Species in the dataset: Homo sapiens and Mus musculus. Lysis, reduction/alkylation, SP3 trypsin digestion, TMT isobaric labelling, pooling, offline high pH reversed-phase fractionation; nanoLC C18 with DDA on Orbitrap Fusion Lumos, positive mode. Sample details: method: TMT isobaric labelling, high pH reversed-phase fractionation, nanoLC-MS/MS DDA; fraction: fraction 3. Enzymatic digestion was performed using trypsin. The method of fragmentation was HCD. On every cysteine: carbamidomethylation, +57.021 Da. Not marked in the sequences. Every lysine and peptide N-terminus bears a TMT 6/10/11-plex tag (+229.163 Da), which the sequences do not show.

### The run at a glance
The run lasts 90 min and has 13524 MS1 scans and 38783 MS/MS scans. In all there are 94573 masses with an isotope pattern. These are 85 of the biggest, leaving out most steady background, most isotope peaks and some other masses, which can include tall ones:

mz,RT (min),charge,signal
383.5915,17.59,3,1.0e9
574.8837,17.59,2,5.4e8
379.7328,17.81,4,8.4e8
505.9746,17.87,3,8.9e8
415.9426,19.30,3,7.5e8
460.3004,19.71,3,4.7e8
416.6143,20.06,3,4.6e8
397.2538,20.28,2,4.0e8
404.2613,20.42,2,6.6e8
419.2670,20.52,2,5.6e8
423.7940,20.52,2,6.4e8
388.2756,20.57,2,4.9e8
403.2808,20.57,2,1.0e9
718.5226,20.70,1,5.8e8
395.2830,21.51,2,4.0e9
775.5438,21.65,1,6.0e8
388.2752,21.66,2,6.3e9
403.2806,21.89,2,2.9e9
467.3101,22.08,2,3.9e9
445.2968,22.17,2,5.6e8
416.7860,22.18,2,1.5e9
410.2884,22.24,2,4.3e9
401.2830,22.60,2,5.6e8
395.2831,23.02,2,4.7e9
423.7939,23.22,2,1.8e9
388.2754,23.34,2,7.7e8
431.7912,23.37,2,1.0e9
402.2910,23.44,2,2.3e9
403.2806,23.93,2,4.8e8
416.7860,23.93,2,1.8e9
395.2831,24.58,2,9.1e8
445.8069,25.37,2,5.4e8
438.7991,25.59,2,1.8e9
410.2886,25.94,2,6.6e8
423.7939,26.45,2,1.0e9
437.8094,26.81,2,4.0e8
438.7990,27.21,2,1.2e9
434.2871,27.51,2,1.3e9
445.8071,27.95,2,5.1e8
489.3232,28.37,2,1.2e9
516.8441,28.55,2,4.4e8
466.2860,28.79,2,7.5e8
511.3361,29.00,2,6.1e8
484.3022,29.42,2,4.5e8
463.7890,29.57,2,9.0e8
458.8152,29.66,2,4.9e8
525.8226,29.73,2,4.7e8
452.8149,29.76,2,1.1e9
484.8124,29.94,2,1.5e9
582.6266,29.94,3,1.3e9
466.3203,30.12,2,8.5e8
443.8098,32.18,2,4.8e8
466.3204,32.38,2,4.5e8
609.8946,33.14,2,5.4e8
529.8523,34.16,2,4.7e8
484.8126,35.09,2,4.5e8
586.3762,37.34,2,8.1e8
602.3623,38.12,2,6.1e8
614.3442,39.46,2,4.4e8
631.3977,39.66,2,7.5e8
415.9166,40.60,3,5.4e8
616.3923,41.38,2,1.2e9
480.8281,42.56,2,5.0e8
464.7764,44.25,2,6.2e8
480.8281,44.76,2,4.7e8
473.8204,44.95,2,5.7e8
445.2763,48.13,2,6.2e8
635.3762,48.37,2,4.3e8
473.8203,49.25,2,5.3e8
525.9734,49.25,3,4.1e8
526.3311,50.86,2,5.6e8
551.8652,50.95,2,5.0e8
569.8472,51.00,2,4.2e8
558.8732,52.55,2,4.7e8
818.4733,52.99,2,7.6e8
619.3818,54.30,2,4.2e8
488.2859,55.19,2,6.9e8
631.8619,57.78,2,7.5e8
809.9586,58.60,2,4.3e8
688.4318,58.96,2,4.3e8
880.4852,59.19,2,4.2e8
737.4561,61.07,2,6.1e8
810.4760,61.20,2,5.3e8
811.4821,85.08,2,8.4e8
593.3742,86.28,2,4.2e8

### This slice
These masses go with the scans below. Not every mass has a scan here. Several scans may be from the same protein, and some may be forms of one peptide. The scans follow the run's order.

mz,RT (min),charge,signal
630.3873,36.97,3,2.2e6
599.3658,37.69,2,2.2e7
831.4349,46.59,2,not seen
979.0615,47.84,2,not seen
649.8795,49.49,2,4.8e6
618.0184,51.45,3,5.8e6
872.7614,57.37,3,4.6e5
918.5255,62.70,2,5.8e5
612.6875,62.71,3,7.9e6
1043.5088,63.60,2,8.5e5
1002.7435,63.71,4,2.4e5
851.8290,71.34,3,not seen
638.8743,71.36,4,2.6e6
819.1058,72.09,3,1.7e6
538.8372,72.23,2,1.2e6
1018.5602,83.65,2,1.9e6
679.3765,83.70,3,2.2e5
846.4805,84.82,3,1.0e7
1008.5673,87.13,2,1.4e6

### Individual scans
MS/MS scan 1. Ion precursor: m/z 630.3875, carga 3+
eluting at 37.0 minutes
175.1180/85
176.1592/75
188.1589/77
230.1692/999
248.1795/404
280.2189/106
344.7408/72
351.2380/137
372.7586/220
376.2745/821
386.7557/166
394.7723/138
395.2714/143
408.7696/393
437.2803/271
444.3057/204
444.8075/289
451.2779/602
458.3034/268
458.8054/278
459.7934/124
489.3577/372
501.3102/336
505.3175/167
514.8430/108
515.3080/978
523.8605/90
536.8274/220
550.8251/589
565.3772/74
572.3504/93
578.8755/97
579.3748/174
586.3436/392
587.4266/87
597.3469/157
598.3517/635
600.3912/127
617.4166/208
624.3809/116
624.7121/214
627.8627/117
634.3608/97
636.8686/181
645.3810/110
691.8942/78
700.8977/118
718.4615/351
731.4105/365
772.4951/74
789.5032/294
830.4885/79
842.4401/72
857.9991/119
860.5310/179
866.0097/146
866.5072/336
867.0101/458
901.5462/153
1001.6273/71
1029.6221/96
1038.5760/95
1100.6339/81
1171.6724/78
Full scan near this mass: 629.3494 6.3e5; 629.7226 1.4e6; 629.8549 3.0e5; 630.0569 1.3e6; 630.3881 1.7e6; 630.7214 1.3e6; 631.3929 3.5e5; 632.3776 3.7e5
Rank 1: KNAEQAATQLK, probability 0.99
Source protein: Kinectin (Ktn1, Q61595)
Peak identities:
175.1180/85 ?
176.1592/75 ?
188.1589/77 ?
230.1692/999 cleaved tag
248.1795/404 ?
280.2189/106 ?
344.7408/72 ?
351.2380/137 b2++
372.7586/220 ?
376.2745/821 y1
386.7557/166 b3++
394.7723/138 ?
395.2714/143 ?
408.7696/393 ?
437.2803/271 ?
444.3057/204 ?
444.8075/289 ?
451.2779/602 b4++
458.3034/268 ?
458.8054/278 ?
459.7934/124 ?
489.3577/372 y2
501.3102/336 ?
505.3175/167 ?
514.8430/108 ?
515.3080/978 b5++
523.8605/90 ?
536.8274/220 ?
550.8251/589 b6++
565.3772/74 ?
572.3504/93 ?
578.8755/97 ?
579.3748/174 ?
586.3436/392 b7++
587.4266/87 b1
597.3469/157 ?
598.3517/635 ?
600.3912/127 y3-NH3
617.4166/208 y3
624.3809/116 prec-H2O+++
624.7121/214 prec-NH3+++
627.8627/117 b8-H2O++
634.3608/97 ?
636.8686/181 b8++
645.3810/110 ?
691.8942/78 b9-H2O++
700.8977/118 b9++
718.4615/351 y4
731.4105/365 ?
772.4951/74 b3
789.5032/294 y5
830.4885/79 ?
842.4401/72 ?
857.9991/119 ?
860.5310/179 y6
866.0097/146 ?
866.5072/336 ?
867.0101/458 ?
901.5462/153 b4
1001.6273/71 ?
1029.6221/96 ?
1038.5760/95 ?
1100.6339/81 b6
1171.6724/78 b7

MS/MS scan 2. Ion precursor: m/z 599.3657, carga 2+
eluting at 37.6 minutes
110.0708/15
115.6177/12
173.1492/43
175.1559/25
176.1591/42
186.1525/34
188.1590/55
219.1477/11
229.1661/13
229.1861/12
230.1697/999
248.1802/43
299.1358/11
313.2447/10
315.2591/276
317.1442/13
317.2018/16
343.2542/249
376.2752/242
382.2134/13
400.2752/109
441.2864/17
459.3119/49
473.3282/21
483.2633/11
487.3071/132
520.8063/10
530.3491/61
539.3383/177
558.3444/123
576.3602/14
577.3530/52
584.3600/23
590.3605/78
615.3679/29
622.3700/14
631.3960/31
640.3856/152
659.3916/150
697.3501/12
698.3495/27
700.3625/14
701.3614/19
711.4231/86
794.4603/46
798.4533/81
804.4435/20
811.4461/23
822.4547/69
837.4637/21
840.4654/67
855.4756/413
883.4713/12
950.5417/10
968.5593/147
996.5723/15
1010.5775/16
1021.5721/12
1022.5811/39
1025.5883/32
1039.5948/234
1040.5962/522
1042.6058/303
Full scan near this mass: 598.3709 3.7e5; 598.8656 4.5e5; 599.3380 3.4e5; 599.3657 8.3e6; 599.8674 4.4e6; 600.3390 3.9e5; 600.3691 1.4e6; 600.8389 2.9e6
Rank 1: IGSATYK, probability 0.99
Source protein: Glyoxylate reductase/hydroxypyruvate reductase (Grhpr, Q91Z53)
Peak identities:
110.0708/15 ?
115.6177/12 ?
173.1492/43 ?
175.1559/25 ?
176.1591/42 ?
186.1525/34 ?
188.1590/55 ?
219.1477/11 ?
229.1661/13 ?
229.1861/12 ?
230.1697/999 cleaved tag
248.1802/43 ?
299.1358/11 ?
313.2447/10 ?
315.2591/276 a1
317.1442/13 internal-GSAT
317.2018/16 ?
343.2542/249 b1
376.2752/242 y1
382.2134/13 ?
400.2752/109 b2
441.2864/17 ?
459.3119/49 a3
473.3282/21 ?
483.2633/11 ?
487.3071/132 b3
520.8063/10 ?
530.3491/61 a4
539.3383/177 y2
558.3444/123 b4
576.3602/14 ?
577.3530/52 ?
584.3600/23 ?
590.3605/78 prec-H2O++
615.3679/29 ?
622.3700/14 y3-H2O
631.3960/31 a5
640.3856/152 y3
659.3916/150 b5
697.3501/12 ?
698.3495/27 ?
700.3625/14 ?
701.3614/19 ?
711.4231/86 y4
794.4603/46 a6
798.4533/81 y5
804.4435/20 b6-H2O
811.4461/23 ?
822.4547/69 b6
837.4637/21 y6-H2O
840.4654/67 ?
855.4756/413 y6
883.4713/12 ?
950.5417/10 ?
968.5593/147 ?
996.5723/15 ?
1010.5775/16 ?
1021.5721/12 ?
1022.5811/39 ?
1025.5883/32 ?
1039.5948/234 ?
1040.5962/522 ?
1042.6058/303 ?

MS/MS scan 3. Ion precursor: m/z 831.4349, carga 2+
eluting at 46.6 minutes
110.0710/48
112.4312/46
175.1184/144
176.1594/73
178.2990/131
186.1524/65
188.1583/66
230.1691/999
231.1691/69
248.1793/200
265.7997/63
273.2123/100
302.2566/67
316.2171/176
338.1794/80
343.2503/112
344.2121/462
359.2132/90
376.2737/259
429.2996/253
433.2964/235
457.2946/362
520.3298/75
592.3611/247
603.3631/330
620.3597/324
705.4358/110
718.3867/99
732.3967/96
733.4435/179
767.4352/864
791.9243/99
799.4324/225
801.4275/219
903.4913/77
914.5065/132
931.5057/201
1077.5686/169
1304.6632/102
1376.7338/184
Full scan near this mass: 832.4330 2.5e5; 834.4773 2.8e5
Rank 1: NIYLM[Oxidation]DM[Oxidation]SGK, probability 0.99
Source protein: Replication protein A 70 kDa DNA-binding subunit (Rpa1, Q8VEE4)
Peak identities:
110.0710/48 ?
112.4312/46 ?
175.1184/144 ?
176.1594/73 ?
178.2990/131 ?
186.1524/65 ?
188.1583/66 ?
230.1691/999 cleaved tag
231.1691/69 ?
248.1793/200 ?
265.7997/63 ?
273.2123/100 ?
302.2566/67 ?
316.2171/176 a1
338.1794/80 ?
343.2503/112 ?
344.2121/462 b1
359.2132/90 ?
376.2737/259 y1
429.2996/253 a2
433.2964/235 y2
457.2946/362 b2
520.3298/75 y3
592.3611/247 a3
603.3631/330 y4-CH4SO
620.3597/324 b3
705.4358/110 ?
718.3867/99 ?
732.3967/96 ?
733.4435/179 b4
767.4352/864 ?
791.9243/99 ?
799.4324/225 prec-CH4SO++
801.4275/219 ?
903.4913/77 ?
914.5065/132 ?
931.5057/201 b6-CH4SO
1077.5686/169 ?
1304.6632/102 ?
1376.7338/184 ?

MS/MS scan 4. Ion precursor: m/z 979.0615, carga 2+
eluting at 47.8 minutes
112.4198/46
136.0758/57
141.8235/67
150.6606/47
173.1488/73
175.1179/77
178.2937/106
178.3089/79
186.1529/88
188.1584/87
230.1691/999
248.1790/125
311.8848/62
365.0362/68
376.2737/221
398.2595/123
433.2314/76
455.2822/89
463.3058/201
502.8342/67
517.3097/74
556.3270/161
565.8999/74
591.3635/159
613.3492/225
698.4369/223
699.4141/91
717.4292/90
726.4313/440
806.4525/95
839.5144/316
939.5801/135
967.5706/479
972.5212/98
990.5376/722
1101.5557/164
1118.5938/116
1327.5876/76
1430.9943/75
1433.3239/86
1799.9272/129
Rank 1: PAGTGLLQPSGGTQSK, probability 0.99
Source protein: Replication protein A 70 kDa DNA-binding subunit (Rpa1, Q8VEE4)
Peak identities:
112.4198/46 ?
136.0758/57 ?
141.8235/67 ?
150.6606/47 ?
173.1488/73 ?
175.1179/77 ?
178.2937/106 ?
178.3089/79 ?
186.1529/88 ?
188.1584/87 ?
230.1691/999 cleaved tag
248.1790/125 ?
311.8848/62 ?
365.0362/68 ?
376.2737/221 y1
398.2595/123 b2
433.2314/76 ?
455.2822/89 b3
463.3058/201 y2
502.8342/67 ?
517.3097/74 ?
556.3270/161 b4
565.8999/74 ?
591.3635/159 y3
613.3492/225 b5
698.4369/223 a6
699.4141/91 ?
717.4292/90 ?
726.4313/440 b6
806.4525/95 y6
839.5144/316 b7
939.5801/135 a8
967.5706/479 b8
972.5212/98 y8-H2O
990.5376/722 y8
1101.5557/164 ?
1118.5938/116 y9
1327.5876/76 ?
1430.9943/75 ?
1433.3239/86 ?
1799.9272/129 ?

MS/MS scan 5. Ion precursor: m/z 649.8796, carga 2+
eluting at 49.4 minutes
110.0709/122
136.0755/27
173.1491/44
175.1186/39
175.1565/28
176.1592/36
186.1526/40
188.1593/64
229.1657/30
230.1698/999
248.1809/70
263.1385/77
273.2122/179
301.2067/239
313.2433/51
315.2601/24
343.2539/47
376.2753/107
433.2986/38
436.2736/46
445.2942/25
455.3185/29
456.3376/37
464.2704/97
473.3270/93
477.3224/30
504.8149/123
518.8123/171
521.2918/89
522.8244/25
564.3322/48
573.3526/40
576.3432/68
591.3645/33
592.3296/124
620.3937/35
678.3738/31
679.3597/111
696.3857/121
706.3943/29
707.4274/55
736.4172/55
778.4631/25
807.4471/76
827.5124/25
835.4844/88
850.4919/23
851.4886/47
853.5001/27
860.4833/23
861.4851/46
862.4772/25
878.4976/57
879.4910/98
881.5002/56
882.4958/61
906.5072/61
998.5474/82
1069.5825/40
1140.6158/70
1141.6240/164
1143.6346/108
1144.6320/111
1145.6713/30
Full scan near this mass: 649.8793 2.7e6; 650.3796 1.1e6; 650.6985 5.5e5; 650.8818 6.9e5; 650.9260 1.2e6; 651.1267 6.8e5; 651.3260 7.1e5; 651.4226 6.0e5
Rank 1: AYGASKPF, probability 0.99
Source protein: Replication protein A 70 kDa DNA-binding subunit (Rpa1, Q8VEE4)
Peak identities:
110.0709/122 ?
136.0755/27 immonium Y
173.1491/44 ?
175.1186/39 ?
175.1565/28 ?
176.1592/36 ?
186.1526/40 ?
188.1593/64 ?
229.1657/30 ?
230.1698/999 cleaved tag
248.1809/70 ?
263.1385/77 y2
273.2122/179 a1
301.2067/239 b1
313.2433/51 ?
315.2601/24 ?
343.2539/47 ?
376.2753/107 ?
433.2986/38 ?
436.2736/46 a2
445.2942/25 ?
455.3185/29 ?
456.3376/37 ?
464.2704/97 b2
473.3270/93 ?
477.3224/30 ?
504.8149/123 ?
518.8123/171 b6++
521.2918/89 b3
522.8244/25 ?
564.3322/48 a4
573.3526/40 internal-GASK
576.3432/68 ?
591.3645/33 ?
592.3296/124 b4
620.3937/35 y3
678.3738/31 ?
679.3597/111 b5
696.3857/121 ?
706.3943/29 ?
707.4274/55 y4
736.4172/55 ?
778.4631/25 y5
807.4471/76 ?
827.5124/25 ?
835.4844/88 y6
850.4919/23 ?
851.4886/47 ?
853.5001/27 ?
860.4833/23 ?
861.4851/46 ?
862.4772/25 ?
878.4976/57 ?
879.4910/98 ?
881.5002/56 ?
882.4958/61 ?
906.5072/61 ?
998.5474/82 y7
1069.5825/40 ?
1140.6158/70 ?
1141.6240/164 ?
1143.6346/108 ?
1144.6320/111 ?
1145.6713/30 ?

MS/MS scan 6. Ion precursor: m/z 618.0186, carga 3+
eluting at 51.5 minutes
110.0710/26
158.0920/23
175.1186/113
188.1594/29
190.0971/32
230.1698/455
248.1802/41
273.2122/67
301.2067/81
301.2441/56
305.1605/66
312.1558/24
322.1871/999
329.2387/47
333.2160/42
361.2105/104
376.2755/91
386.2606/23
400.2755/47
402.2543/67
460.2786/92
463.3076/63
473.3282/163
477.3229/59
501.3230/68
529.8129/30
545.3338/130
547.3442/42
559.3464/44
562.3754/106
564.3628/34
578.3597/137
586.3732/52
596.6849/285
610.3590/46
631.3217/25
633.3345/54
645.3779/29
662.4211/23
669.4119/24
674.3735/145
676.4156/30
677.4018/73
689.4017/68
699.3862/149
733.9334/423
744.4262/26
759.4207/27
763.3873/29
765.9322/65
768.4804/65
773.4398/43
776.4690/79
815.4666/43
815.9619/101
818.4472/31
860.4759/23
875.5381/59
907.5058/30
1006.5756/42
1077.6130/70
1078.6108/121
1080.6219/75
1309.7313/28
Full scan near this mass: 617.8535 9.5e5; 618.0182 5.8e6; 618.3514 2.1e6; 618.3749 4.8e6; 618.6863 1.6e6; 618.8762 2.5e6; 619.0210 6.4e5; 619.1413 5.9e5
Rank 1: ATVM[Oxidation]DVKPVDFR, probability 0.99
Source protein: Replication protein A 70 kDa DNA-binding subunit (Rpa1, Q8VEE4)
Peak identities:
110.0710/26 ?
158.0920/23 y1-NH3
175.1186/113 y1
188.1594/29 ?
190.0971/32 ?
230.1698/455 cleaved tag
248.1802/41 ?
273.2122/67 a1
301.2067/81 b1
301.2441/56 ?
305.1605/66 y2-NH3
312.1558/24 internal-PVD
322.1871/999 y2
329.2387/47 ?
333.2160/42 ?
361.2105/104 ?
376.2755/91 ?
386.2606/23 ?
400.2755/47 ?
402.2543/67 b2
460.2786/92 ?
463.3076/63 ?
473.3282/163 a3
477.3229/59 ?
501.3230/68 b3
529.8129/30 ?
545.3338/130 y7++
547.3442/42 ?
559.3464/44 ?
562.3754/106 ?
564.3628/34 ?
578.3597/137 ?
586.3732/52 ?
596.6849/285 prec-CH4SO+++
610.3590/46 b7++
631.3217/25 ?
633.3345/54 y5
645.3779/29 ?
662.4211/23 ?
669.4119/24 internal-DVKP
674.3735/145 ?
676.4156/30 ?
677.4018/73 ?
689.4017/68 ?
699.3862/149 b5-CH4SO
733.9334/423 ?
744.4262/26 ?
759.4207/27 ?
763.3873/29 b5
765.9322/65 b10++
768.4804/65 ?
773.4398/43 ?
776.4690/79 ?
815.4666/43 ?
815.9619/101 ?
818.4472/31 ?
860.4759/23 ?
875.5381/59 ?
907.5058/30 ?
1006.5756/42 ?
1077.6130/70 ?
1078.6108/121 ?
1080.6219/75 ?
1309.7313/28 ?

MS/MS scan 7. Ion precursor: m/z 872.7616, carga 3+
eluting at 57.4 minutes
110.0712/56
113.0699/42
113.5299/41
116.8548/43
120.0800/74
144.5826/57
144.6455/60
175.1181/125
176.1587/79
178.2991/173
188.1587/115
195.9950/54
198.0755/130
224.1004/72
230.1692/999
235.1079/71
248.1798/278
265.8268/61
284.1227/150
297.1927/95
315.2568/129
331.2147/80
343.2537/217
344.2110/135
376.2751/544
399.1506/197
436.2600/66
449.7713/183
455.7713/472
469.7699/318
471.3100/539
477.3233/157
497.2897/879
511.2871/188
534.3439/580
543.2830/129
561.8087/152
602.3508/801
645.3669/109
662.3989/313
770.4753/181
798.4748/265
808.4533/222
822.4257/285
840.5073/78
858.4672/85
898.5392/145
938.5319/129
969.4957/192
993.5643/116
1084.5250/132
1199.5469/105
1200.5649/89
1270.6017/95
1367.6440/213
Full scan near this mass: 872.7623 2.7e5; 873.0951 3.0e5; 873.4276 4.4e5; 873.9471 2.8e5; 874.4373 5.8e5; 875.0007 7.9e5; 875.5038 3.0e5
Rank 1: not identified

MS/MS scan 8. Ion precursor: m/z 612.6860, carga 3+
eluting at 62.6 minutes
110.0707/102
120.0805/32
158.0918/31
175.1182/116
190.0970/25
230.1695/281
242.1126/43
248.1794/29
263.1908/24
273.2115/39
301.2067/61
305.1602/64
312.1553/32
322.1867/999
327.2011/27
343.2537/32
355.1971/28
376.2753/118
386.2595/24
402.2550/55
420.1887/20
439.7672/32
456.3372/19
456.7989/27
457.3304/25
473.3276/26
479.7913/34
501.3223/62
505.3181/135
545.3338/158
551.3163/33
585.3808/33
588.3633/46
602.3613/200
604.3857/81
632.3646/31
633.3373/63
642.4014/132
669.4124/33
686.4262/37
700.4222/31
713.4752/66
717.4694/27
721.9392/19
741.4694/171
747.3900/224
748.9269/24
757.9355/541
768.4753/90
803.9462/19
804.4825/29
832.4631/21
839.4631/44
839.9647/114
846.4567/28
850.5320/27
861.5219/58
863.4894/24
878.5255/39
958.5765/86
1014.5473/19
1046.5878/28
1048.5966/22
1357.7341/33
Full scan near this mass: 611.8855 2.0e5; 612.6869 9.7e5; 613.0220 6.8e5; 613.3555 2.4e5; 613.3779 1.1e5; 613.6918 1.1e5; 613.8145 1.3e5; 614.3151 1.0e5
Against scan 6, this peptide measures about 16.00 Da lighter. Shared peaks include that scan's b1, b2, b3, y1, y2, y5 and y7++. Shifted by that mass, divided by the ion's charge: that scan's b5 to 747.39, b7++ to 602.36, b10++ to 757.94.
Rank 1: ATVMDVKPVDFR, probability 0.99
Source protein: Replication protein A 70 kDa DNA-binding subunit (Rpa1, Q8VEE4)
Peak identities:
110.0707/102 ?
120.0805/32 immonium F
158.0918/31 y1-NH3
175.1182/116 y1
190.0970/25 ?
230.1695/281 cleaved tag
242.1126/43 ?
248.1794/29 ?
263.1908/24 ?
273.2115/39 a1
301.2067/61 b1
305.1602/64 y2-NH3
312.1553/32 internal-PVD
322.1867/999 y2
327.2011/27 ?
343.2537/32 ?
355.1971/28 ?
376.2753/118 ?
386.2595/24 ?
402.2550/55 b2
420.1887/20 y3-NH3
439.7672/32 ?
456.3372/19 ?
456.7989/27 ?
457.3304/25 internal-VK
473.3276/26 a3
479.7913/34 ?
501.3223/62 b3
505.3181/135 ?
545.3338/158 y7++
551.3163/33 ?
585.3808/33 ?
588.3633/46 ?
602.3613/200 b7++
604.3857/81 ?
632.3646/31 b4
633.3373/63 y5
642.4014/132 ?
669.4124/33 internal-DVKP
686.4262/37 ?
700.4222/31 b9++
713.4752/66 ?
717.4694/27 ?
721.9392/19 ?
741.4694/171 ?
747.3900/224 b5
748.9269/24 b10-H2O++
757.9355/541 b10++
768.4753/90 ?
803.9462/19 ?
804.4825/29 ?
832.4631/21 ?
839.4631/44 ?
839.9647/114 ?
846.4567/28 b6
850.5320/27 ?
861.5219/58 ?
863.4894/24 ?
878.5255/39 ?
958.5765/86 ?
1014.5473/19 ?
1046.5878/28 ?
1048.5966/22 ?
1357.7341/33 ?
Probably co-isolated: LIEGVHPGSLVEK/3 at m/z 612.71, with y1 376.28, b2 456.34, y2 505.32, b3 585.38, y3 604.39, b4 642.40, y4 717.47, b5 741.47, y6 861.52, b6 878.53, y7 958.58

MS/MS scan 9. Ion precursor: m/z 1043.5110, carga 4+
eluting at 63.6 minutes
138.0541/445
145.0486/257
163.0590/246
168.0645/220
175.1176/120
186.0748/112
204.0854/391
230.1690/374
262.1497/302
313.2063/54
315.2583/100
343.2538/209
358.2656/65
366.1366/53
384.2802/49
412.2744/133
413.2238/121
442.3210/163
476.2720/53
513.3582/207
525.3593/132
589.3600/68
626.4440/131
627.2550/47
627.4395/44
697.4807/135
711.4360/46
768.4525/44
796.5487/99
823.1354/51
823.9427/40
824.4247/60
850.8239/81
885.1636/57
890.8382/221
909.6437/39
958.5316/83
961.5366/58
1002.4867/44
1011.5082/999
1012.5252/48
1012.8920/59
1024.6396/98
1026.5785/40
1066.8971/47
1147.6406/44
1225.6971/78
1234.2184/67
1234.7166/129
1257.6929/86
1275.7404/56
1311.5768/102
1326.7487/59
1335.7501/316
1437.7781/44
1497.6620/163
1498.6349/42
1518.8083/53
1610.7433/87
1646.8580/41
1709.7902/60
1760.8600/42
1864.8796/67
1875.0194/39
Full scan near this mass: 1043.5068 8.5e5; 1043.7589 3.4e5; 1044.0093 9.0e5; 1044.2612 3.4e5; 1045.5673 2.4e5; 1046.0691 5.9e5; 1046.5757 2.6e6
Rank 1: LVAIAVIDEKN[Glycan:HexNAc2Hex8]TSLEHTR isolated at M+1, probability 0.90
Source protein: Protein disulfide-isomerase TMX3 (Tmx3, Q8BXZ1)
Peak identities:
138.0541/445 oxonium HexNAc fragment
145.0486/257 ?
163.0590/246 ?
168.0645/220 oxonium HexNAc-2H2O
175.1176/120 y1
186.0748/112 oxonium HexNAc-H2O
204.0854/391 oxonium HexNAc
230.1690/374 cleaved tag
262.1497/302 ?
313.2063/54 ?
315.2583/100 a1
343.2538/209 b1
358.2656/65 ?
366.1366/53 oxonium HexHexNAc
384.2802/49 ?
412.2744/133 ?
413.2238/121 y3
442.3210/163 b2
476.2720/53 ?
513.3582/207 b3
525.3593/132 ?
589.3600/68 ?
626.4440/131 b4
627.2550/47 ?
627.4395/44 ?
697.4807/135 b5
711.4360/46 ?
768.4525/44 ?
796.5487/99 b6
823.1354/51 ?
823.9427/40 ?
824.4247/60 ?
850.8239/81 ?
885.1636/57 ?
890.8382/221 Y1+++
909.6437/39 ?
958.5316/83 Y2+++
961.5366/58 ?
1002.4867/44 ?
1011.5082/999 ?
1012.5252/48 ?
1012.8920/59 ?
1024.6396/98 ?
1026.5785/40 ?
1066.8971/47 ?
1147.6406/44 ?
1225.6971/78 ?
1234.2184/67 Y0++
1234.7166/129 Y0++ M+1
1257.6929/86 ?
1275.7404/56 ?
1311.5768/102 ?
1326.7487/59 ?
1335.7501/316 Y1++
1437.7781/44 ?
1497.6620/163 ?
1498.6349/42 ?
1518.8083/53 ?
1610.7433/87 ?
1646.8580/41 ?
1709.7902/60 ?
1760.8600/42 ?
1864.8796/67 ?
1875.0194/39 ?

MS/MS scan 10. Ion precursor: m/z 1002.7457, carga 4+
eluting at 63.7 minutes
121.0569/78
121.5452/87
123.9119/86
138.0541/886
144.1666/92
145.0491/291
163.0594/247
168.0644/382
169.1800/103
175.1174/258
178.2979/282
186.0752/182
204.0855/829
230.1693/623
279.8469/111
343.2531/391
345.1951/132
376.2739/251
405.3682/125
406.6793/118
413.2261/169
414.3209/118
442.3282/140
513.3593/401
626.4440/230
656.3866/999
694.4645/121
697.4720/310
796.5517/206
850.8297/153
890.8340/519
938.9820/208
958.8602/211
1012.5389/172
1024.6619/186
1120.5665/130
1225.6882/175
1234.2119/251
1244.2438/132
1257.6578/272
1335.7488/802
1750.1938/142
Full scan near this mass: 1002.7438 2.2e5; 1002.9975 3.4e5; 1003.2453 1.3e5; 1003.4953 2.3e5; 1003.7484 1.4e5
Rank 1: LVAIAVIDEKN[Glycan:HexNAc2Hex7]TSLEHTR, probability 0.90
Source protein: Protein disulfide-isomerase TMX3 (Tmx3, Q8BXZ1)
Peak identities:
121.0569/78 ?
121.5452/87 ?
123.9119/86 ?
138.0541/886 oxonium HexNAc fragment
144.1666/92 ?
145.0491/291 ?
163.0594/247 ?
168.0644/382 oxonium HexNAc-2H2O
169.1800/103 ?
175.1174/258 y1
178.2979/282 ?
186.0752/182 oxonium HexNAc-H2O
204.0855/829 oxonium HexNAc
230.1693/623 cleaved tag
279.8469/111 ?
343.2531/391 b1
345.1951/132 ?
376.2739/251 ?
405.3682/125 ?
406.6793/118 ?
413.2261/169 y3
414.3209/118 a2
442.3282/140 b2
513.3593/401 b3
626.4440/230 b4
656.3866/999 ?
694.4645/121 ?
697.4720/310 b5
796.5517/206 b6
850.8297/153 ?
890.8340/519 Y1+++
938.9820/208 ?
958.8602/211 ?
1012.5389/172 Y3+++
1024.6619/186 b8
1120.5665/130 ?
1225.6882/175 ?
1234.2119/251 Y0++
1244.2438/132 ?
1257.6578/272 ?
1335.7488/802 Y1++
1750.1938/142 ?

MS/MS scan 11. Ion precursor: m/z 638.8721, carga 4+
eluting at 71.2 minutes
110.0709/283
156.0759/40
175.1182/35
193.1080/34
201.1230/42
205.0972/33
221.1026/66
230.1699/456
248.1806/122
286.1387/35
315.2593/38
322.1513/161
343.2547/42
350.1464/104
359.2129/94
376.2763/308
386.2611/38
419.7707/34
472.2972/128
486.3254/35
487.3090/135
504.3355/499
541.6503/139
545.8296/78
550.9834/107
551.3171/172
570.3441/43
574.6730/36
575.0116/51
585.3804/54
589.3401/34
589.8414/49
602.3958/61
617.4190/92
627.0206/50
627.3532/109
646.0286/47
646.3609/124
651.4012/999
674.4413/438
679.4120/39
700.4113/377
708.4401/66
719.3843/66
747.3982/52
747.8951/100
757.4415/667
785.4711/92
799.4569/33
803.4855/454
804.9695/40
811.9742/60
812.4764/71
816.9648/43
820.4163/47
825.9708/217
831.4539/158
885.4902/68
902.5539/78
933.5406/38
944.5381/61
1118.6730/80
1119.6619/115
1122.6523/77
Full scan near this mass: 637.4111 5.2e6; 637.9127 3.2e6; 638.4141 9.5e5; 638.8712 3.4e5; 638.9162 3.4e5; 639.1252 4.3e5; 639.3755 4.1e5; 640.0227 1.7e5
Rank 1: EIIDMIKPDHVEGIQK, probability 0.99
Source protein: Kinectin (Ktn1, Q61595)
Peak identities:
110.0709/283 immonium H
156.0759/40 ?
175.1182/35 ?
193.1080/34 ?
201.1230/42 ?
205.0972/33 ?
221.1026/66 ?
230.1699/456 cleaved tag
248.1806/122 ?
286.1387/35 internal-VEG
315.2593/38 ?
322.1513/161 ?
343.2547/42 ?
350.1464/104 internal-PDH
359.2129/94 b1
376.2763/308 y1
386.2611/38 ?
419.7707/34 ?
472.2972/128 b2
486.3254/35 y2-H2O
487.3090/135 y2-NH3
504.3355/499 y2
541.6503/139 ?
545.8296/78 ?
550.9834/107 b10+++
551.3171/172 b10+++ M+1
570.3441/43 internal-KPD
574.6730/36 ?
575.0116/51 ?
585.3804/54 b3
589.3401/34 ?
589.8414/49 ?
602.3958/61 internal-MIK
617.4190/92 y3
627.0206/50 b12+++
627.3532/109 b12+++ M+1
646.0286/47 b13+++
646.3609/124 ?
651.4012/999 b7++
674.4413/438 y4
679.4120/39 ?
700.4113/377 b4
708.4401/66 ?
719.3843/66 ?
747.3982/52 ?
747.8951/100 ?
757.4415/667 b9++
785.4711/92 y5-H2O
799.4569/33 ?
803.4855/454 y5
804.9695/40 ?
811.9742/60 ?
812.4764/71 ?
816.9648/43 b10-H2O++
820.4163/47 ?
825.9708/217 b10++
831.4539/158 b5
885.4902/68 ?
902.5539/78 y6
933.5406/38 ?
944.5381/61 b6
1118.6730/80 ?
1119.6619/115 ?
1122.6523/77 ?

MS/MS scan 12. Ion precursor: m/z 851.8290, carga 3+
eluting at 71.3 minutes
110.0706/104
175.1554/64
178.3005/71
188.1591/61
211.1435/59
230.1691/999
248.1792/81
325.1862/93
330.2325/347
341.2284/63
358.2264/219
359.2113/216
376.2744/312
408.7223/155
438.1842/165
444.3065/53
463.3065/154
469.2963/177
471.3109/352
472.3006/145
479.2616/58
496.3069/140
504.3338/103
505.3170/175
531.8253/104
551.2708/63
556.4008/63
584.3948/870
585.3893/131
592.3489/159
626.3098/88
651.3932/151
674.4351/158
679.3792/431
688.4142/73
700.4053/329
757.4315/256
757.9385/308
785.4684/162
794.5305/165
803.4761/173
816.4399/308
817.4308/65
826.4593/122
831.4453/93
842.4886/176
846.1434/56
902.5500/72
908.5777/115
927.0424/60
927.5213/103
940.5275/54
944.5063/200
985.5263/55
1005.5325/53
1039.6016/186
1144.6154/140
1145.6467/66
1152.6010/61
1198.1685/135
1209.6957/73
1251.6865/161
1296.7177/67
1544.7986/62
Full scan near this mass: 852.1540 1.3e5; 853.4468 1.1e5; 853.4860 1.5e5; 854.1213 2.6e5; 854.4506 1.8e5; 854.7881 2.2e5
Rank 1: EIIDMIKPDHVEGIQK isolated at M+1, probability 0.99
Source protein: Kinectin (Ktn1, Q61595)
Peak identities:
110.0706/104 immonium H
175.1554/64 ?
178.3005/71 ?
188.1591/61 ?
211.1435/59 ?
230.1691/999 cleaved tag
248.1792/81 ?
325.1862/93 ?
330.2325/347 ?
341.2284/63 ?
358.2264/219 ?
359.2113/216 b1
376.2744/312 y1
408.7223/155 ?
438.1842/165 ?
444.3065/53 a2
463.3065/154 ?
469.2963/177 ?
471.3109/352 ?
472.3006/145 b2
479.2616/58 ?
496.3069/140 ?
504.3338/103 y2
505.3170/175 ?
531.8253/104 ?
551.2708/63 ?
556.4008/63 ?
584.3948/870 ?
585.3893/131 b3
592.3489/159 ?
626.3098/88 ?
651.3932/151 b7++
674.4351/158 y4
679.3792/431 ?
688.4142/73 ?
700.4053/329 b4
757.4315/256 b9++
757.9385/308 b9++ M+1
785.4684/162 y5-H2O
794.5305/165 ?
803.4761/173 y5
816.4399/308 ?
817.4308/65 ?
826.4593/122 ?
831.4453/93 b5
842.4886/176 ?
846.1434/56 ?
902.5500/72 y6
908.5777/115 ?
927.0424/60 y12++
927.5213/103 ?
940.5275/54 ?
944.5063/200 ?
985.5263/55 ?
1005.5325/53 ?
1039.6016/186 y7
1144.6154/140 ?
1145.6467/66 ?
1152.6010/61 ?
1198.1685/135 ?
1209.6957/73 ?
1251.6865/161 y9
1296.7177/67 ?
1544.7986/62 ?

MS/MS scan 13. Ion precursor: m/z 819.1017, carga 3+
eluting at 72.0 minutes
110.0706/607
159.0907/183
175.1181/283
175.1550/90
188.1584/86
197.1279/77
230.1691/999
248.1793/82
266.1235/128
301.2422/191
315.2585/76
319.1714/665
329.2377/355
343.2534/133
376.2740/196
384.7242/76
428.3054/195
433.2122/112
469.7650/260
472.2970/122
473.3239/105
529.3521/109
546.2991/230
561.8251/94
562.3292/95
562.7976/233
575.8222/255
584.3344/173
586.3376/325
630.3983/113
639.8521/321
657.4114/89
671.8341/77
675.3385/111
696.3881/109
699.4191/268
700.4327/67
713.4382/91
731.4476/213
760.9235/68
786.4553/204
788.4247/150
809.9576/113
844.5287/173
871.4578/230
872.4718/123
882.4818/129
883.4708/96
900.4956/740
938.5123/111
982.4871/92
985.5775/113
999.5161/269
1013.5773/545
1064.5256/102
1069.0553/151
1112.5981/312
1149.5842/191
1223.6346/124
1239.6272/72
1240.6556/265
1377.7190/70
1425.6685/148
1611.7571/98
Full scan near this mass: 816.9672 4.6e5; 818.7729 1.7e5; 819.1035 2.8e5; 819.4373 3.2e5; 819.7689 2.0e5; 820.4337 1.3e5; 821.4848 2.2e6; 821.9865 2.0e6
Rank 1: VVTTTLWGEDADKFDGSR, probability 0.99
Source protein: Replication protein A 70 kDa DNA-binding subunit (Rpa1, Q8VEE4)
Peak identities:
110.0706/607 ?
159.0907/183 immonium W
175.1181/283 y1
175.1550/90 ?
188.1584/86 ?
197.1279/77 ?
230.1691/999 cleaved tag
248.1793/82 ?
266.1235/128 ?
301.2422/191 a1
315.2585/76 ?
319.1714/665 y3
329.2377/355 b1
343.2534/133 ?
376.2740/196 ?
384.7242/76 ?
428.3054/195 b2
433.2122/112 ?
469.7650/260 y6++
472.2970/122 ?
473.3239/105 ?
529.3521/109 b3
546.2991/230 ?
561.8251/94 ?
562.3292/95 ?
562.7976/233 y8++
575.8222/255 ?
584.3344/173 ?
586.3376/325 ?
630.3983/113 b4
639.8521/321 ?
657.4114/89 ?
671.8341/77 ?
675.3385/111 ?
696.3881/109 ?
699.4191/268 ?
700.4327/67 ?
713.4382/91 b5-H2O
731.4476/213 b5
760.9235/68 ?
786.4553/204 ?
788.4247/150 ?
809.9576/113 ?
844.5287/173 b6
871.4578/230 ?
872.4718/123 ?
882.4818/129 ?
883.4708/96 ?
900.4956/740 ?
938.5123/111 y6
982.4871/92 ?
985.5775/113 ?
999.5161/269 ?
1013.5773/545 ?
1064.5256/102 ?
1069.0553/151 b15++
1112.5981/312 ?
1149.5842/191 ?
1223.6346/124 ?
1239.6272/72 y9
1240.6556/265 ?
1377.7190/70 ?
1425.6685/148 y11
1611.7571/98 y12
Probably co-isolated: IENLSNLHQLQM[Oxidation]LELGSNR/3 at m/z 818.77, with y4 433.21, b2 472.30, y5 546.30, b3 586.34, y6 675.34, b4 699.42, b5 786.46, y7 788.42, b6 900.50, b7 1013.58

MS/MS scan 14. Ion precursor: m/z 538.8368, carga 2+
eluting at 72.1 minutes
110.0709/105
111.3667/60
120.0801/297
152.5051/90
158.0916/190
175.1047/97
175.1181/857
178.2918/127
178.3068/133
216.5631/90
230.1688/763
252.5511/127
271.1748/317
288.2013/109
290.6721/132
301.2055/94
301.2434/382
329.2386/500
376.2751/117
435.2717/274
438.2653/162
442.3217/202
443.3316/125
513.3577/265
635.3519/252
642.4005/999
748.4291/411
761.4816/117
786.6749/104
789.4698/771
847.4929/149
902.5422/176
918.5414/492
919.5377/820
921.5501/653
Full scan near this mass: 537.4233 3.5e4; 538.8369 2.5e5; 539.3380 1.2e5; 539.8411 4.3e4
Rank 1: VIAEFIR, probability 0.99
Source protein: Copper-transporting ATPase 1 (Atp7a, Q64430)
Peak identities:
110.0709/105 ?
111.3667/60 ?
120.0801/297 immonium F
152.5051/90 ?
158.0916/190 y1-NH3
175.1047/97 ?
175.1181/857 y1
178.2918/127 ?
178.3068/133 ?
216.5631/90 ?
230.1688/763 cleaved tag
252.5511/127 ?
271.1748/317 y2-NH3
288.2013/109 y2
290.6721/132 ?
301.2055/94 ?
301.2434/382 a1
329.2386/500 b1
376.2751/117 ?
435.2717/274 y3
438.2653/162 ?
442.3217/202 b2
443.3316/125 ?
513.3577/265 b3
635.3519/252 y5
642.4005/999 b4
748.4291/411 y6
761.4816/117 ?
786.6749/104 ?
789.4698/771 b5
847.4929/149 ?
902.5422/176 b6
918.5414/492 ?
919.5377/820 ?
921.5501/653 ?

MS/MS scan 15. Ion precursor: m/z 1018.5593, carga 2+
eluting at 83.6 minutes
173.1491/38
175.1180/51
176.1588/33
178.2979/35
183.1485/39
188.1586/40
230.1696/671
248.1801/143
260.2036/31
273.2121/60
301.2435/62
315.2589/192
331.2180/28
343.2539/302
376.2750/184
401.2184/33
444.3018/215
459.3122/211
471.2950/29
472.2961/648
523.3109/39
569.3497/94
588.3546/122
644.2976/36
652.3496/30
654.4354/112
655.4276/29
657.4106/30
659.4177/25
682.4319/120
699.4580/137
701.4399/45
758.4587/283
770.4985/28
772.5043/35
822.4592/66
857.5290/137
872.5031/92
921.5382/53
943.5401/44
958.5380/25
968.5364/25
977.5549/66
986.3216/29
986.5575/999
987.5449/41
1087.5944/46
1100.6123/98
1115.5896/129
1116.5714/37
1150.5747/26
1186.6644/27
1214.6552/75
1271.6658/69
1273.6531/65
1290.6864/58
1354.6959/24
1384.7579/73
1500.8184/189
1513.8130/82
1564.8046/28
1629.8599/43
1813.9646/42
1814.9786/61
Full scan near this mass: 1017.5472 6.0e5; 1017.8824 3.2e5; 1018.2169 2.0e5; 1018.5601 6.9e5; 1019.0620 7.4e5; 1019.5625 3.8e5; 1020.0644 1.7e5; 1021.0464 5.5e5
Rank 1: LEPIW[Trp->Kynurenin]NEVGLEM[Oxidation]K, probability 0.90
Source protein: Protein disulfide-isomerase TMX3 (Tmx3, Q8BXZ1)
Peak identities:
173.1491/38 ?
175.1180/51 ?
176.1588/33 ?
178.2979/35 ?
183.1485/39 ?
188.1586/40 ?
230.1696/671 cleaved tag
248.1801/143 ?
260.2036/31 ?
273.2121/60 ?
301.2435/62 ?
315.2589/192 a1
331.2180/28 ?
343.2539/302 b1
376.2750/184 y1
401.2184/33 internal-PIW[Trp->Kynurenin]
444.3018/215 a2
459.3122/211 y2-CH4SO
471.2950/29 ?
472.2961/648 b2
523.3109/39 y2
569.3497/94 b3
588.3546/122 y3-CH4SO
644.2976/36 ?
652.3496/30 y3
654.4354/112 a4
655.4276/29 ?
657.4106/30 ?
659.4177/25 ?
682.4319/120 b4
699.4580/137 ?
701.4399/45 y4-CH4SO
758.4587/283 y5-CH4SO
770.4985/28 ?
772.5043/35 ?
822.4592/66 y5
857.5290/137 y6-CH4SO
872.5031/92 b5
921.5382/53 y6
943.5401/44 ?
958.5380/25 ?
968.5364/25 b6-H2O
977.5549/66 ?
986.3216/29 ?
986.5575/999 b6
987.5449/41 ?
1087.5944/46 a7
1100.6123/98 y8-CH4SO
1115.5896/129 b7
1116.5714/37 ?
1150.5747/26 ?
1186.6644/27 a8
1214.6552/75 b8
1271.6658/69 b9
1273.6531/65 ?
1290.6864/58 y9-CH4SO
1354.6959/24 y9
1384.7579/73 b10
1500.8184/189 y11-CH4SO
1513.8130/82 b11
1564.8046/28 y11
1629.8599/43 y12-CH4SO
1813.9646/42 ?
1814.9786/61 ?

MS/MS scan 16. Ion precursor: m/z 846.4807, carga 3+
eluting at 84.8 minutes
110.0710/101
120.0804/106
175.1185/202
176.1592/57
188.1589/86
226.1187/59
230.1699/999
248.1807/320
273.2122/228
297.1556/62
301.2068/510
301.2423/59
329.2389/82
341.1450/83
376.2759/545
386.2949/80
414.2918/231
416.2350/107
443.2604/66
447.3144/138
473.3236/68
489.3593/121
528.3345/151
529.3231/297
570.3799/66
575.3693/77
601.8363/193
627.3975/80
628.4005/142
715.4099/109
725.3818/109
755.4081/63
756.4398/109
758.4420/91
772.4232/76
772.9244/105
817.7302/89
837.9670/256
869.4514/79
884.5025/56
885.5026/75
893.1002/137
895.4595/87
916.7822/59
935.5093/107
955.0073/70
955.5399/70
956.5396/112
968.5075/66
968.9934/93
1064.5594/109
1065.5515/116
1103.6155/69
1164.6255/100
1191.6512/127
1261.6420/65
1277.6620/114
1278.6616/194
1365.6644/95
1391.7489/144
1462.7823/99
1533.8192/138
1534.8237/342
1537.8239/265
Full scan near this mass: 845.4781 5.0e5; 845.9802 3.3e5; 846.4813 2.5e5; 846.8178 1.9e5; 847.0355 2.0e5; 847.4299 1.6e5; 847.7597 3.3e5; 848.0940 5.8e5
Rank 1: EEELKDVQNMNFLLK, probability 0.90
Source protein: Kinectin (Ktn1, Q61595)
Peak identities:
110.0710/101 ?
120.0804/106 immonium F
175.1185/202 ?
176.1592/57 ?
188.1589/86 ?
226.1187/59 ?
230.1699/999 cleaved tag
248.1807/320 ?
273.2122/228 ?
297.1556/62 ?
301.2068/510 ?
301.2423/59 ?
329.2389/82 ?
341.1450/83 ?
376.2759/545 y1
386.2949/80 ?
414.2918/231 ?
416.2350/107 ?
443.2604/66 ?
447.3144/138 ?
473.3236/68 ?
489.3593/121 y2
528.3345/151 ?
529.3231/297 ?
570.3799/66 ?
575.3693/77 ?
601.8363/193 b6++
627.3975/80 ?
628.4005/142 ?
715.4099/109 b8++
725.3818/109 ?
755.4081/63 ?
756.4398/109 ?
758.4420/91 ?
772.4232/76 b9++
772.9244/105 b9++ M+1
817.7302/89 ?
837.9670/256 ?
869.4514/79 ?
884.5025/56 ?
885.5026/75 ?
893.1002/137 ?
895.4595/87 ?
916.7822/59 ?
935.5093/107 ?
955.0073/70 ?
955.5399/70 ?
956.5396/112 ?
968.5075/66 b12++
968.9934/93 ?
1064.5594/109 ?
1065.5515/116 ?
1103.6155/69 ?
1164.6255/100 ?
1191.6512/127 ?
1261.6420/65 ?
1277.6620/114 ?
1278.6616/194 ?
1365.6644/95 ?
1391.7489/144 ?
1462.7823/99 ?
1533.8192/138 ?
1534.8237/342 ?
1537.8239/265 ?

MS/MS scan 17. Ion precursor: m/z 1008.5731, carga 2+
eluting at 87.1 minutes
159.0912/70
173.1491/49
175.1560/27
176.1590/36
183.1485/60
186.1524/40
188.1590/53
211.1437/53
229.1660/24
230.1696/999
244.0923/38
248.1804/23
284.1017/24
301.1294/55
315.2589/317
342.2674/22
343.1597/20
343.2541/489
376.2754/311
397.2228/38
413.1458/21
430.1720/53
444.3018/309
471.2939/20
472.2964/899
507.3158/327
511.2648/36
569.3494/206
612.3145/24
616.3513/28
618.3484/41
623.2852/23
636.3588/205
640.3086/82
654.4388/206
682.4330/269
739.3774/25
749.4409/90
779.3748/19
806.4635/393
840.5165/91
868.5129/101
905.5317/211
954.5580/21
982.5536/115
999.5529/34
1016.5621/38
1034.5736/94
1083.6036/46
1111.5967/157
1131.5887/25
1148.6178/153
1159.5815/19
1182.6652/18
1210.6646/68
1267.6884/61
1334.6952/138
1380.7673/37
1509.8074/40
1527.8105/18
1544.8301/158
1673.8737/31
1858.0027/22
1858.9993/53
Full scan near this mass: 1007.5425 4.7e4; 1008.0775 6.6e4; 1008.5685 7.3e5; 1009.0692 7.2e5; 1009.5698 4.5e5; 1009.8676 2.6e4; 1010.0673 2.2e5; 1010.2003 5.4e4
Relative to scan 15, this peptide measures about 19.97 Da lighter. Shared peaks include scan 15's b1, b2, b3, b4 and y1. Moved by the same mass: scan 15's y9 to 1334.70, y11 to 1544.83.
Rank 1: LEPIWNEVGLEMK, probability 0.90
Source protein: Protein disulfide-isomerase TMX3 (Tmx3, Q8BXZ1)
Peak identities:
159.0912/70 immonium W
173.1491/49 ?
175.1560/27 ?
176.1590/36 ?
183.1485/60 internal-PI-CO
186.1524/40 ?
188.1590/53 ?
211.1437/53 internal-PI
229.1660/24 ?
230.1696/999 cleaved tag
244.0923/38 internal-NE
248.1804/23 ?
284.1017/24 ?
301.1294/55 internal-WN
315.2589/317 a1
342.2674/22 ?
343.1597/20 internal-NEV
343.2541/489 b1
376.2754/311 y1
397.2228/38 internal-PIW
413.1458/21 ?
430.1720/53 internal-WNE
444.3018/309 a2
471.2939/20 ?
472.2964/899 b2
507.3158/327 y2
511.2648/36 internal-PIWN
569.3494/206 b3
612.3145/24 ?
616.3513/28 ?
618.3484/41 y3-H2O
623.2852/23 ?
636.3588/205 y3
640.3086/82 internal-PIWNE
654.4388/206 a4
682.4330/269 b4
739.3774/25 internal-PIWNEV
749.4409/90 y4
779.3748/19 ?
806.4635/393 y5
840.5165/91 a5
868.5129/101 b5
905.5317/211 y6
954.5580/21 a6
982.5536/115 b6
999.5529/34 prec-H2O++
1016.5621/38 y7-H2O
1034.5736/94 y7
1083.6036/46 a7
1111.5967/157 b7
1131.5887/25 y8-NH3
1148.6178/153 y8
1159.5815/19 ?
1182.6652/18 a8
1210.6646/68 b8
1267.6884/61 b9
1334.6952/138 y9
1380.7673/37 b10
1509.8074/40 b11
1527.8105/18 y11-NH3
1544.8301/158 y11
1673.8737/31 y12
1858.0027/22 ?
1858.9993/53 ?

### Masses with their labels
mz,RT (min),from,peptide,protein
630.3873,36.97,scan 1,KNAEQAATQLK,Ktn1
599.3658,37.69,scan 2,IGSATYK,Grhpr
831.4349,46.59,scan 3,NIYLM[Oxidation]DM[Oxidation]SGK,Rpa1
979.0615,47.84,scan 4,PAGTGLLQPSGGTQSK,Rpa1
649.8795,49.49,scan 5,AYGASKPF,Rpa1
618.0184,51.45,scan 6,ATVM[Oxidation]DVKPVDFR,Rpa1
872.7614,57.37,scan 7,unknown,-
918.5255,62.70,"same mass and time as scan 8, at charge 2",ATVMDVKPVDFR,Rpa1
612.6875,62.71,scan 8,ATVMDVKPVDFR,Rpa1
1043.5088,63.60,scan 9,LVAIAVIDEKN[Glycan:HexNAc2Hex8]TSLEHTR isolated at M+1,Tmx3
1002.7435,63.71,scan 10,LVAIAVIDEKN[Glycan:HexNAc2Hex7]TSLEHTR,Tmx3
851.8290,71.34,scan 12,EIIDMIKPDHVEGIQK isolated at M+1,Ktn1
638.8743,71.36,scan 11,EIIDMIKPDHVEGIQK,Ktn1
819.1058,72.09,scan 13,VVTTTLWGEDADKFDGSR,Rpa1
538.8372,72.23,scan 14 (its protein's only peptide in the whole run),VIAEFIR,Atp7a (rests on one peptide)
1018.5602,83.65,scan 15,LEPIW[Trp->Kynurenin]NEVGLEM[Oxidation]K,Tmx3
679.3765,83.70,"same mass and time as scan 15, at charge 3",LEPIW[Trp->Kynurenin]NEVGLEM[Oxidation]K,Tmx3
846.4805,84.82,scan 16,EEELKDVQNMNFLLK,Ktn1
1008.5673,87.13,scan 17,LEPIWNEVGLEMK,Tmx3

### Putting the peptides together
- Scans 1, 11, 12 and 16: 3 peptides of Kinectin (Ktn1, Q61595). These scans cover residues 253-268, 480-490 and 637-651 of its 1327 residues.
- Scans 3, 4, 5, 6, 8 and 13: 5 peptides of Replication protein A 70 kDa DNA-binding subunit (Rpa1, Q8VEE4). These scans cover residues 167-174, 177-192, 354-381 and 598-609 of its 623 residues.
- Scans 9, 10, 15 and 17: 2 peptides of Protein disulfide-isomerase TMX3 (Tmx3, Q8BXZ1). These scans cover residues 62-74 and 251-268 of its 456 residues.